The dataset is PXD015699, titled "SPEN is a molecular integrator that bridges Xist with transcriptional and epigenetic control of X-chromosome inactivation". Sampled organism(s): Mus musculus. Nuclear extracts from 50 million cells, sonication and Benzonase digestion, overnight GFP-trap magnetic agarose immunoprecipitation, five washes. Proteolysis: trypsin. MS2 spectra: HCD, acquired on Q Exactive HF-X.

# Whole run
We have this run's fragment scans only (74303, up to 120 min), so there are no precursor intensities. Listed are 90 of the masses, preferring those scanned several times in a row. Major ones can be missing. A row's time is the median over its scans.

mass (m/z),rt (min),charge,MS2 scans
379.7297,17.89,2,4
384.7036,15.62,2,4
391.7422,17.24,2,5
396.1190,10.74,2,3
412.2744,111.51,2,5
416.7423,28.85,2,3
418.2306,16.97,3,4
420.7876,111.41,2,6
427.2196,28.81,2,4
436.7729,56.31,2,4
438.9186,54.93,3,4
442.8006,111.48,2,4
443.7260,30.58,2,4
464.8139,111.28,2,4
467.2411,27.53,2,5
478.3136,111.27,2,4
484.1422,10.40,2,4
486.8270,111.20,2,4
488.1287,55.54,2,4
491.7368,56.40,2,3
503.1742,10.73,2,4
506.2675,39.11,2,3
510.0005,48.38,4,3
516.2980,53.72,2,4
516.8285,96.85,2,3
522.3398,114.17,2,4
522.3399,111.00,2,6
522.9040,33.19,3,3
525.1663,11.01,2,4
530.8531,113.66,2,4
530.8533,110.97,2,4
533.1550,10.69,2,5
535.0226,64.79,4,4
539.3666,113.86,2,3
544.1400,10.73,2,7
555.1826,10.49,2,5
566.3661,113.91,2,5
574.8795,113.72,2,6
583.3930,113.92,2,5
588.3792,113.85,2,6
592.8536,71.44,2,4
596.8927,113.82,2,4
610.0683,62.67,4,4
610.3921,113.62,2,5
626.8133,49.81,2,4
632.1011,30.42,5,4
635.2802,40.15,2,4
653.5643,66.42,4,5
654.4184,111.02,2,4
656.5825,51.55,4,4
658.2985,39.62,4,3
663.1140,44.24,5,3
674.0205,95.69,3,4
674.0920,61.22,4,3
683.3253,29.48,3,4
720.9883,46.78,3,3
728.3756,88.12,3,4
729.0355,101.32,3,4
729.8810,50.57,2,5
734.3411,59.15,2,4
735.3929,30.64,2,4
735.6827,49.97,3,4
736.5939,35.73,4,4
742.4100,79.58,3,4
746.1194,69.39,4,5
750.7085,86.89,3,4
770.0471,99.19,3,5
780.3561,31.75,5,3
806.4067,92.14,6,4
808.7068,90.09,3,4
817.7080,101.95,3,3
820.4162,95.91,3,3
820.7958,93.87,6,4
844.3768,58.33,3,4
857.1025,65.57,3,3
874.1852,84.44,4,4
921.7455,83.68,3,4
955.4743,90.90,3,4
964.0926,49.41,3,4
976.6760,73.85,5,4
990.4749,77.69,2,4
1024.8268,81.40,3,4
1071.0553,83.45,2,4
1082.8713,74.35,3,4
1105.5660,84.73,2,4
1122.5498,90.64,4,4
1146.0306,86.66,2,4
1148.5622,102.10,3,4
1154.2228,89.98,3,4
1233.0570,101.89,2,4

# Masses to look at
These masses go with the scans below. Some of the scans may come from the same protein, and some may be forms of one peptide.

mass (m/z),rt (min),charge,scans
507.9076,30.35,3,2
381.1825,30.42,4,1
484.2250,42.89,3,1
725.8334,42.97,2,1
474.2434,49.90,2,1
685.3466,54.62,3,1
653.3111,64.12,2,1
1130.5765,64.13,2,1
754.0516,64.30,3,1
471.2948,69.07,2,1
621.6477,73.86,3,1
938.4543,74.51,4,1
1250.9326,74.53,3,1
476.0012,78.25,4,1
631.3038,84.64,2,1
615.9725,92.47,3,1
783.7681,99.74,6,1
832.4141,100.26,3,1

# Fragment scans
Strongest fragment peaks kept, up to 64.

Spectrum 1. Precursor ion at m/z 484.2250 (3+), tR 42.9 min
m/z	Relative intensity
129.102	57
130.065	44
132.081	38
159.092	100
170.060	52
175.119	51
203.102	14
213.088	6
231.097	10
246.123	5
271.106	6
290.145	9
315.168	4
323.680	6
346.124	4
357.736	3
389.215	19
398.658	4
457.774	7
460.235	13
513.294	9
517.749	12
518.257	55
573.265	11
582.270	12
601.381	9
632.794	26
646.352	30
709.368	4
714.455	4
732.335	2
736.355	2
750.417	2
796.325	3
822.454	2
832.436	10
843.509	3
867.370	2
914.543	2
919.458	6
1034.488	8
Peak labels: 175.119 [y1] | 290.145 [y2] | 389.215 [y3] | 518.257 [y4] | 646.352 [y5] | 323.680 [y5^2] | 832.436 [y6] | 919.458 [y7] | 460.235 [y7^2] | 1034.488 [y8] | 517.749 [y8^2] | 582.270 [y9^2] | 632.794 [y10^2] | 315.168 [y5-NH3^2] | 573.265 [y9-H2O^2] | 203.102 [internal TE-CO] | 213.088 [internal TE-H2O] | 231.097 [internal TE] | 346.124 [internal TED] | 159.092 [Imm-W]
First choice: WTEDSWKEVDR (0.99)

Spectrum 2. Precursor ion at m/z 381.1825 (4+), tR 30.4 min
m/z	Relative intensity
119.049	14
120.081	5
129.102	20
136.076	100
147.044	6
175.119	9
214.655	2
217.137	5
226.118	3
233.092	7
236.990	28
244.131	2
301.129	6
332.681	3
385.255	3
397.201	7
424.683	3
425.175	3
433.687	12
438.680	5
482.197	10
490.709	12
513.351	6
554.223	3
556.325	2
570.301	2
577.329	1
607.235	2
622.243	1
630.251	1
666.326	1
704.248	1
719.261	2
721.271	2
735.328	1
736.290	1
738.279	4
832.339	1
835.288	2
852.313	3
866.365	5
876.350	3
Peak labels: 175.119 [y1] | 332.681 [y5^2] | 397.201 [y6^2] | 301.129 [b2] | 630.251 [b5] | 120.081 [Imm-F] | 136.076 [Imm-Y]
First choice: YHAEEVEERFGR (0.90)

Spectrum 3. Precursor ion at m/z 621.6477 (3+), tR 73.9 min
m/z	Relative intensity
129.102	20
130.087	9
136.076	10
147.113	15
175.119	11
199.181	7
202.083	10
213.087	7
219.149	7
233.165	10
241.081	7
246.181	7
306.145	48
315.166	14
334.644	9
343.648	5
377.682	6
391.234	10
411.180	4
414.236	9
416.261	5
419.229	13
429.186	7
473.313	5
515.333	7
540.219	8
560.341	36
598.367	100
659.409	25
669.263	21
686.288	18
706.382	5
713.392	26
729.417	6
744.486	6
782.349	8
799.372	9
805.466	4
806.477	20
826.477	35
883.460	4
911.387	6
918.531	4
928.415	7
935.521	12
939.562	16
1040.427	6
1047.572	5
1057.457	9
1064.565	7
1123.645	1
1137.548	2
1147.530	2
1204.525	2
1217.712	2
Peak labels: 147.113 [y1] | 246.181 [y2] | 473.313 [y4] | 560.341 [y5] | 659.409 [y6] | 806.477 [y7] | 935.521 [y8] | 1064.565 [y9] | 429.186 [b3] | 686.288 [b5] | 343.648 [b5^2] | 799.372 [b6] | 928.415 [b7] | 1057.457 [b8] | 1204.525 [b9] | 129.102 [y1-H2O] | 130.087 [y1-NH3] | 411.180 [b3-H2O] | 540.219 [b4-NH3] | 669.263 [b5-NH3] | 334.644 [b5-H2O^2] | 782.349 [b6-NH3] | 911.387 [b7-NH3] | 1040.427 [b8-NH3] | 315.166 [internal SNL] | 414.236 [internal VSNL] | 136.076 [Imm-Y]
First choice: QYHQEIEEFVSNLVK (0.99)

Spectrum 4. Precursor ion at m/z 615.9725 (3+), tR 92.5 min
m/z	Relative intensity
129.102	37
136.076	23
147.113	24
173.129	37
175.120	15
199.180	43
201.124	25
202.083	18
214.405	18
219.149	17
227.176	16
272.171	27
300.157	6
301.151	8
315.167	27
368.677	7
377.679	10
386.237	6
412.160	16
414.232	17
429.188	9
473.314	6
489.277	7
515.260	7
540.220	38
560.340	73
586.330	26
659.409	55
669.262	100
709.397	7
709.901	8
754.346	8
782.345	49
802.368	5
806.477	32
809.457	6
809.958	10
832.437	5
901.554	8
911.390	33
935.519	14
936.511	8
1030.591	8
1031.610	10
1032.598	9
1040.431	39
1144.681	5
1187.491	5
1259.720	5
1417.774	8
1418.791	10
Relative to scan 3, the neutral mass is about 17.03 Da lighter. The peaks in common include scan 3's y1, y5, y6, y7 and y8. Shifted by that mass: that scan's b3 to 412.160, b5 to 669.262, b6 to 782.345, b7 to 911.390, b8 to 1040.431.
Peak labels: 147.113 [y1] | 560.340 [y5] | 659.409 [y6] | 806.477 [y7] | 935.519 [y8] | 412.160 [b3] | 540.220 [b4] | 669.262 [b5] | 782.345 [b6] | 911.390 [b7] | 1040.431 [b8] | 1187.491 [b9] | 129.102 [y1-H2O] | 754.346 [a6] | 202.083 [internal SN] | 301.151 [internal VSN] | 315.167 [internal SNL] | 414.232 [internal VSNL] | 429.188 [internal YHQ] | 136.076 [Imm-Y]
First choice: (-17.03)-QYHQEIEEFVSNLVK (0.99)

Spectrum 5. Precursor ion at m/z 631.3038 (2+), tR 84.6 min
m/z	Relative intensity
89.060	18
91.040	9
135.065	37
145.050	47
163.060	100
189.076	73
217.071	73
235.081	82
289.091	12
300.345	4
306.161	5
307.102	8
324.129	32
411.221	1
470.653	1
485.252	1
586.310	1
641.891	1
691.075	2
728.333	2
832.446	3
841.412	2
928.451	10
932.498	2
Peak labels: 485.252 [y3] | 728.333 [y5] | 841.412 [y6] | 928.451 [y7] | 306.161 [a2]
First choice: FWSLQDYFR (0.90)

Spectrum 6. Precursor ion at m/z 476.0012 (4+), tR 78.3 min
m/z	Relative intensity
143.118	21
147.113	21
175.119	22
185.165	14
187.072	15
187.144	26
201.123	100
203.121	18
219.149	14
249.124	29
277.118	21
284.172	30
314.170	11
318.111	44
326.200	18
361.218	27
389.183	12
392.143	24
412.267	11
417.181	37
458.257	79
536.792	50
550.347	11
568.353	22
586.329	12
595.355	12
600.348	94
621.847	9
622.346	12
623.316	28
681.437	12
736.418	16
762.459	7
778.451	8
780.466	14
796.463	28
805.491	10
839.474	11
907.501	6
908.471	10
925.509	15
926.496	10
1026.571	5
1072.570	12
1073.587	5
Peak labels: 147.113 [y1] | 284.172 [y2] | 412.267 [y3] | 568.353 [y5] | 681.437 [y6] | 796.463 [y7] | 925.509 [y8] | 1072.570 [y9] | 536.792 [y9^2] | 586.329 [y10^2] | 621.847 [y11^2] | 187.072 [b2] | 318.111 [b3] | 417.181 [b4] | 778.451 [y7-H2O] | 907.501 [y8-H2O] | 908.471 [y8-NH3] | 389.183 [a4] | 314.170 [internal IEA] | 392.143 [internal FED] | 622.346 [y11^2 13C]
First choice: ADMVIEAVFEDLGVKHK (0.99)

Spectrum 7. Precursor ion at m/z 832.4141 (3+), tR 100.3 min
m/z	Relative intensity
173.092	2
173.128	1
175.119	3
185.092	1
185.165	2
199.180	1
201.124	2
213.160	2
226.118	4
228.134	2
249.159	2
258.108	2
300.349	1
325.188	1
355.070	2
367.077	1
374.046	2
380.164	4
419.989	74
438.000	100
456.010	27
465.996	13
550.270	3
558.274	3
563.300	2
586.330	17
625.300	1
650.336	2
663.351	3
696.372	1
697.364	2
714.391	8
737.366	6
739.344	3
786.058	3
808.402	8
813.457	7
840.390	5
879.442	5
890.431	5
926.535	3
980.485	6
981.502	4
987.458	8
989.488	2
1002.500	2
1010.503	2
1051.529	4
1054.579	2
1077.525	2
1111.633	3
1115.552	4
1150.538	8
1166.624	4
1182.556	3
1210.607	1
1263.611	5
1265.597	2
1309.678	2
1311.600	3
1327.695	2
Peak labels: 625.300 [y5] | 739.344 [y6] | 840.390 [y7] | 987.458 [y8] | 1150.538 [y9] | 1263.611 [y10] | 890.431 [b8] | 989.488 [b9] | 1115.552 [b11-H2O] | 558.274 [b11-H2O^2] | 1327.695 [b13-H2O]
First choice: NNKEAFSVVGSVLYFTNFCLDK (0.90)
Probably mixed in: LCYVALDFEQEMATAASSSSLEK (3+), giving 380.164 [b3] | 550.270 [b5] | 563.300 [y5] | 650.336 [y6] | 663.351 [b6] | 737.366 [y7] | 808.402 [y8] | 879.442 [y9] | 980.485 [y10] | 1051.529 [y11] | 1182.556 [y12] | 1311.600 [y13]

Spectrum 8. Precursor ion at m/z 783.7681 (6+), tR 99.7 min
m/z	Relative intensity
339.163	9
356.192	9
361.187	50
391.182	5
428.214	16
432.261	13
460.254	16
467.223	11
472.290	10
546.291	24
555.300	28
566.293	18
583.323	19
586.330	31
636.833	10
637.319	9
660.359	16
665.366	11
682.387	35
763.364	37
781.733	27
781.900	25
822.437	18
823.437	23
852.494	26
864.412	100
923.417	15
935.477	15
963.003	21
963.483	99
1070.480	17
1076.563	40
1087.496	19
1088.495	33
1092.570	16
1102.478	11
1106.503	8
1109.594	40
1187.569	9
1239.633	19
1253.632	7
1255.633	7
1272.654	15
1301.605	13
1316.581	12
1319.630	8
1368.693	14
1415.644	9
Peak labels: none
First choice: unassigned
A peptide near this m/z would explain some peaks: QQVQVVGLQEYLVTCADDVIK (3+), giving 356.192 [b3] | 583.323 [b5] | 660.359 [y6] | 682.387 [b6] | 763.364 [y7] | 852.494 [b8] | 864.412 [y8] | 963.483 [y9] | 1076.563 [y10] | 1109.594 [b10] | 1239.633 [y11] | 1272.654 [b11]

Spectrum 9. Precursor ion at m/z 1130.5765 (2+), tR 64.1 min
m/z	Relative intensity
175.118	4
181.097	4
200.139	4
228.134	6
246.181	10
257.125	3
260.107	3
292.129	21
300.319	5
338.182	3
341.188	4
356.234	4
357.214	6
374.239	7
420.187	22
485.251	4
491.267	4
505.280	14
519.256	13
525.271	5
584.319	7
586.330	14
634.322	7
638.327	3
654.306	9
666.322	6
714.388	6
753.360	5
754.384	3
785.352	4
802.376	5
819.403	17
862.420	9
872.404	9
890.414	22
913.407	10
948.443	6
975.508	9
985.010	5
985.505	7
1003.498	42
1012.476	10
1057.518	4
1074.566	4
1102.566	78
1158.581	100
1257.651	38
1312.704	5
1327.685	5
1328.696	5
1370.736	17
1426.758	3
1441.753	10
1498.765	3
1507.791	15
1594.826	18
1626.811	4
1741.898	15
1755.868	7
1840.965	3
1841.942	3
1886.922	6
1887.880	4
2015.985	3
Peak labels: 246.181 [y2] | 374.239 [y3] | 505.280 [y4] | 634.322 [y5] | 819.403 [y7] | 948.443 [y8] | 1158.581 [y10] | 1257.651 [y11] | 1370.736 [y12] | 1507.791 [y13] | 1594.826 [y14] | 1741.898 [y15] | 1840.965 [y16] | 985.010 [y17^2] | 292.129 [b2] | 420.187 [b3] | 519.256 [b4] | 666.322 [b5] | 753.360 [b6] | 890.414 [b7] | 1003.498 [b8] | 1102.566 [b9] | 1312.704 [b11] | 1441.753 [b12] | 1498.765 [b13] | 1626.811 [b14] | 1755.868 [b15] | 1886.922 [b16] | 1057.518 [b18^2] | 357.214 [y3-NH3] | 802.376 [y7-NH3] | 872.404 [b7-H2O] | 638.327 [a5] | 862.420 [a7] | 975.508 [a8] | 1074.566 [a9] | 200.139 [internal QV-CO] | 228.134 [internal QV] | 257.125 [internal QQ] | 260.107 [internal MQ] | 338.182 [internal SHI] | 485.251 [internal FSHI] | 654.306 [internal PLEGQE] | 985.505 [y17^2 13C]
First choice: YQQVFSHIVPLEGQEMQVK (0.99)

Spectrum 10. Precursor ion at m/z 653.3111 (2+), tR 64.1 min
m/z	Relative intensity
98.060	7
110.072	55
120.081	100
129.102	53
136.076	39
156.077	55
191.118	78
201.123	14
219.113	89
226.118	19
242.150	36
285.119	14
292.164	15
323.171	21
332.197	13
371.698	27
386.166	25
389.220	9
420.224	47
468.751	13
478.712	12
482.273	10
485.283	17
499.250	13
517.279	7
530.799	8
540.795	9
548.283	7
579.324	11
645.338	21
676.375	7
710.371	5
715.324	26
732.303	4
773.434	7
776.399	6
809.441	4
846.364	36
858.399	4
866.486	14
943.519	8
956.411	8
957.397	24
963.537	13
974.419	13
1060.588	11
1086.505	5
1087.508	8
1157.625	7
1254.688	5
Peak labels: 156.077 [y1] | 285.119 [y2] | 386.166 [y3] | 499.250 [y4] | 715.324 [y6] | 846.364 [y7] | 974.419 [y8] | 1087.508 [y9] | 219.113 [b2] | 332.197 [b3] | 956.411 [y8-H2O] | 957.397 [y8-NH3] | 478.712 [y8-H2O^2] | 191.118 [a2] | 242.150 [internal IQ] | 389.220 [internal FIQ] | 110.072 [Imm-H] | 120.081 [Imm-F]
First choice: AFIQMSELTEH (0.99)

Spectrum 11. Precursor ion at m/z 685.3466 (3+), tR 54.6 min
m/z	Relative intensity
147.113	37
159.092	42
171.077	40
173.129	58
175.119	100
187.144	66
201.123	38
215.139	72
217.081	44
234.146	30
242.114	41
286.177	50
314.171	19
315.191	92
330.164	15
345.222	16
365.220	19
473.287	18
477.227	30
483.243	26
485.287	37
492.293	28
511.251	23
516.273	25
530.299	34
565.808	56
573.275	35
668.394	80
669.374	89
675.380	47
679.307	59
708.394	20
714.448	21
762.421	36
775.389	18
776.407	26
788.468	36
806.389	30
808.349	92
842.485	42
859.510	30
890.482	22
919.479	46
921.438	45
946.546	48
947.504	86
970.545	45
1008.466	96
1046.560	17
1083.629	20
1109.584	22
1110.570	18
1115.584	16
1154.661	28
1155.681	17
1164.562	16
Peak labels: 147.113 [y1] | 234.146 [y2] | 477.227 [y4] | 679.307 [y6] | 808.349 [y7] | 921.438 [y8] | 1008.466 [y9] | 1164.562 [y11] | 762.421 [b8] | 890.482 [b9] | 947.504 [b10] | 1046.560 [b11] | 1115.584 [b12-H2O] | 314.171 [internal IEA] | 330.164 [internal SIE]
First choice: KLSASGFAQGVSIEAMNESK (0.99)

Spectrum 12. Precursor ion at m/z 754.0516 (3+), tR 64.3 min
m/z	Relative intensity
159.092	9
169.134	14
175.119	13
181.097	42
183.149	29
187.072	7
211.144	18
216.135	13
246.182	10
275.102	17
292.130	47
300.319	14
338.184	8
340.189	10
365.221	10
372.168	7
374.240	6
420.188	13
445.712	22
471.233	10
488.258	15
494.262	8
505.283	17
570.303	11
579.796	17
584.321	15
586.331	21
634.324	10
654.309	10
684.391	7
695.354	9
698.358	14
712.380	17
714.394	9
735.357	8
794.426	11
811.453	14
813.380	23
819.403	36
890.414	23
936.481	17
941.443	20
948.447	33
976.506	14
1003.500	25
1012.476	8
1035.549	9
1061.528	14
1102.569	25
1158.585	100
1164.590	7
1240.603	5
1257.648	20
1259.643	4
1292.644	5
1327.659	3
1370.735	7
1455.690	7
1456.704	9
Same neutral mass as scan 9, in a different charge state and at about the same time. Recurring here: scan 9's y3, y4, y5, y7, y8, y10, y11 and y12.
Peak labels: 246.182 [y2] | 374.240 [y3] | 505.283 [y4] | 634.324 [y5] | 819.403 [y7] | 948.447 [y8] | 1061.528 [y9] | 1158.585 [y10] | 579.796 [y10^2] | 1257.648 [y11] | 1370.735 [y12] | 292.130 [b2] | 420.188 [b3] | 890.414 [b7] | 445.712 [b7^2] | 1003.500 [b8] | 1102.569 [b9] | 488.258 [y4-NH3] | 976.506 [y17-NH3^2] | 275.102 [b2-NH3] | 183.149 [internal PL-CO] | 187.072 [internal EG] | 211.144 [internal PL] | 338.184 [internal SHI] | 340.189 [internal PLE] | 372.168 [internal FSH] | 471.233 [internal VFSH] | 654.309 [internal PLEGQE]
First choice: YQQVFSHIVPLEGQEMQVK (0.99)

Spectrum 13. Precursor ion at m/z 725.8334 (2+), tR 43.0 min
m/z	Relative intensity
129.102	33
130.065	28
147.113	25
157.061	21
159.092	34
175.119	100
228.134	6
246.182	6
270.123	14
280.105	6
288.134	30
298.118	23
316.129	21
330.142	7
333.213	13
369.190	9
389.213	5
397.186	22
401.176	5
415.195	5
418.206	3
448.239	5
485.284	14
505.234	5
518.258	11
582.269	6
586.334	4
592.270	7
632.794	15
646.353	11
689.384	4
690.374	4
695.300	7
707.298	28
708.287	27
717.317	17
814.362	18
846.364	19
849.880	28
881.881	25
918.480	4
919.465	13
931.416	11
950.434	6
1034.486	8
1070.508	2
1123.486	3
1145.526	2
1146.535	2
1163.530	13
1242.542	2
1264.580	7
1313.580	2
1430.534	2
Same neutral mass as scan 1, in a different charge state and at about the same time. The peaks in common include that scan's y1, y3, y4, y5, y7, y8, y9^2 and y10^2.
Peak labels: 175.119 [y1] | 389.213 [y3] | 518.258 [y4] | 646.353 [y5] | 919.465 [y7] | 1034.486 [y8] | 1163.530 [y9] | 582.269 [y9^2] | 1264.580 [y10] | 632.794 [y10^2] | 288.134 [b2] | 1145.526 [y9-H2O] | 270.123 [b2-H2O] | 717.317 [parent-NH3^2] | 159.092 [Imm-W] | 1146.535 [y9-H2O 13C]
First choice: WTEDSWKEVDR (0.99)

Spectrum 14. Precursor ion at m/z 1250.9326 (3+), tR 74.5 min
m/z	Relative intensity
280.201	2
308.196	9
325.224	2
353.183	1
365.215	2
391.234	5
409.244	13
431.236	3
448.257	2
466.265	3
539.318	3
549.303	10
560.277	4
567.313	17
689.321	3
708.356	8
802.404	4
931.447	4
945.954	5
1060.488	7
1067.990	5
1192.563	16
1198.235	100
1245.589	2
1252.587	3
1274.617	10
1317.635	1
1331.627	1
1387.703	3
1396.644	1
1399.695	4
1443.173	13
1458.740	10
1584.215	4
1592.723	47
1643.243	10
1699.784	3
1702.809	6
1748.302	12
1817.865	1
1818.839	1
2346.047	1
Peak labels: 431.236 [y3] | 560.277 [y4] | 689.321 [y5] | 802.404 [y6] | 931.447 [y7] | 1060.488 [y8] | 1274.617 [y10] | 1387.703 [y11] | 1458.740 [y12] | 1702.809 [y14] | 2346.047 [y21] | 1443.173 [y26^2] | 1592.723 [y29^2] | 1643.243 [y30^2] | 1699.784 [y31^2] | 1198.235 [y33^3] | 353.183 [b4] | 466.265 [b5] | 567.313 [b6] | 1584.215 [y29-NH3^2] | 448.257 [b5-H2O] | 549.303 [b6-H2O] | 539.318 [a6] | 308.196 [internal PPL] | 409.244 [internal TPPL]
First choice: GTPPLTPSDSPQARPAASAMDEDALTLEELEEQQR (0.99)

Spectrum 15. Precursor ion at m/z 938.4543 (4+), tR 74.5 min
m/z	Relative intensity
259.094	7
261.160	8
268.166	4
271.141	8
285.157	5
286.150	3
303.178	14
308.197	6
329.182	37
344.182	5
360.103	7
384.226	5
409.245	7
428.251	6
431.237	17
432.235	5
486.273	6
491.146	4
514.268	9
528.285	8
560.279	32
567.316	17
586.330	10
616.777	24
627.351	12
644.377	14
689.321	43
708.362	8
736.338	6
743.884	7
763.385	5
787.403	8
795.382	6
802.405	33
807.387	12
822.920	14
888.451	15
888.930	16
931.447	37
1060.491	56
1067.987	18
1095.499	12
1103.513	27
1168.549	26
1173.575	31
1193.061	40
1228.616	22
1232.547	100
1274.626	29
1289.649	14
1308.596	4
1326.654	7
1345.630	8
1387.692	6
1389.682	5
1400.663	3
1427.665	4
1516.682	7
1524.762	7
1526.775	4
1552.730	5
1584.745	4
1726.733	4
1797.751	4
Same neutral mass as scan 14, at another charge and at about the same time. Recurring here: that scan's b6, y3, y4, y5, y6, y7, y8 and y10.
Peak labels: 303.178 [y2] | 431.237 [y3] | 560.279 [y4] | 689.321 [y5] | 802.405 [y6] | 931.447 [y7] | 1060.491 [y8] | 1173.575 [y9] | 1274.626 [y10] | 567.316 [b6] | 787.403 [b16^2] | 822.920 [b17^2] | 286.150 [y2-NH3] | 308.197 [internal PPL] | 344.182 [internal TLE] | 360.103 [internal DED] | 409.245 [internal TPPL] | 491.146 [internal MDED]
First choice: GTPPLTPSDSPQARPAASAMDEDALTLEELEEQQR (0.90)

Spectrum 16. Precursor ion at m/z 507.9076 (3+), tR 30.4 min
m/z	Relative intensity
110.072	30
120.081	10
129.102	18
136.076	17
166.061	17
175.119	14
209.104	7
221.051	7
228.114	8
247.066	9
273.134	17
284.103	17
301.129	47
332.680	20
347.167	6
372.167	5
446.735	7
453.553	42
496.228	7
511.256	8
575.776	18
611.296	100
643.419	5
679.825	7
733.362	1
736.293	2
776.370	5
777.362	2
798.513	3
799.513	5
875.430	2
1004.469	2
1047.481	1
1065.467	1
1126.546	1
Same neutral mass as scan 2, at another charge and at about the same time. Recurring here: scan 2's b2, y1 and y5^2.
Peak labels: 175.119 [y1] | 332.680 [y5^2] | 446.735 [y7^2] | 511.256 [y8^2] | 575.776 [y9^2] | 611.296 [y10^2] | 679.825 [y11^2] | 453.553 [y11^3] | 301.129 [b2] | 372.167 [b3] | 776.370 [y6-NH3] | 875.430 [y7-NH3] | 273.134 [a2] | 209.104 [internal HA] | 110.072 [Imm-H] | 120.081 [Imm-F] | 136.076 [Imm-Y]
First choice: YHAEEVEERFGR (0.99)

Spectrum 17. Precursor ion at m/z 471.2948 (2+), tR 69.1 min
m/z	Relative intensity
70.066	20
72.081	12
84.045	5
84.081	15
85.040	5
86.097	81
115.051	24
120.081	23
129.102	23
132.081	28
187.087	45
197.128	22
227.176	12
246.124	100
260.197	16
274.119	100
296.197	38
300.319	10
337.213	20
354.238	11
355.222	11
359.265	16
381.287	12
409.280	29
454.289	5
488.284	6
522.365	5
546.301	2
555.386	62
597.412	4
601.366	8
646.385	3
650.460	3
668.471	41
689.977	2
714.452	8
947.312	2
Peak labels: 260.197 [y2] | 359.265 [y3] | 555.386 [y5] | 668.471 [y6] | 274.119 [b2] | 129.102 [y1-H2O] | 246.124 [a2] | 197.128 [internal PV] | 296.197 [internal PVV] | 409.280 [internal LPVV] | 70.066 [Imm-P] | 72.081 [Imm-V] | 84.081 [Imm-K-NH3] | 86.097 [Imm-L/I]
First choice: SWLPVVIK (0.95)

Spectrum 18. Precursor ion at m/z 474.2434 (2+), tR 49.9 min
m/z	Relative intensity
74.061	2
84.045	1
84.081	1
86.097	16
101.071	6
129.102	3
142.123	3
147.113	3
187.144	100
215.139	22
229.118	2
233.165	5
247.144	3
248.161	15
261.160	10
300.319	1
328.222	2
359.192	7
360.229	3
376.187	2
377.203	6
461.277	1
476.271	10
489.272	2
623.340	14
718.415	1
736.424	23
Peak labels: 147.113 [y1] | 261.160 [y2] | 360.229 [y3] | 461.277 [y4] | 718.415 [y7] | 129.102 [y1-H2O] | 74.061 [Imm-T] | 84.081 [Imm-K-NH3]
First choice: NDSVATVNK (0.90)

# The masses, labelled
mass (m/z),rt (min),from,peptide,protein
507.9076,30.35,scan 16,YHAEEVEERFGR,Zcchc8
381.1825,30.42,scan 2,YHAEEVEERFGR,Zcchc8
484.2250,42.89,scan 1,WTEDSWKEVDR,Parn
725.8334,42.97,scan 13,WTEDSWKEVDR,Parn
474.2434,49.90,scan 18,NDSVATVNK,Pwwp2a
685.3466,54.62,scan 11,KLSASGFAQGVSIEAMNESK,Ino80c
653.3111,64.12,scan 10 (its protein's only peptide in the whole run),AFIQMSELTEH,Zscan12 (rests on one peptide)
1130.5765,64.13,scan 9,YQQVFSHIVPLEGQEMQVK,Zcchc8
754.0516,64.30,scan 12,YQQVFSHIVPLEGQEMQVK,Zcchc8
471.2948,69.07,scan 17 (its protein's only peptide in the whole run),SWLPVVIK,Tcl1a (rests on one peptide)
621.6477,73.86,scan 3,QYHQEIEEFVSNLVK,Zcchc8
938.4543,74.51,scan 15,GTPPLTPSDSPQARPAASAMDEDALTLEELEEQQR,Zcchc8
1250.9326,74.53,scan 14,GTPPLTPSDSPQARPAASAMDEDALTLEELEEQQR,Zcchc8
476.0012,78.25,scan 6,ADMVIEAVFEDLGVKHK,Hadha
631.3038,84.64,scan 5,FWSLQDYFR,Thoc1
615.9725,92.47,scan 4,(-17.03)-QYHQEIEEFVSNLVK,Zcchc8
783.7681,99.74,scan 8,not assigned,-
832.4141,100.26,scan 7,NNKEAFSVVGSVLYFTNFCLDK,Zcchc8

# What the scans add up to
- Scans 2, 3, 4, 7, 9, 12, 14, 15 and 16: 5 peptides of Zinc finger CCHC domain-containing protein 8 (Zcchc8, Q9CYA6). These scans cover residues 110-124, 164-185, 206-224, 277-288 and 494-528 of its 709 residues.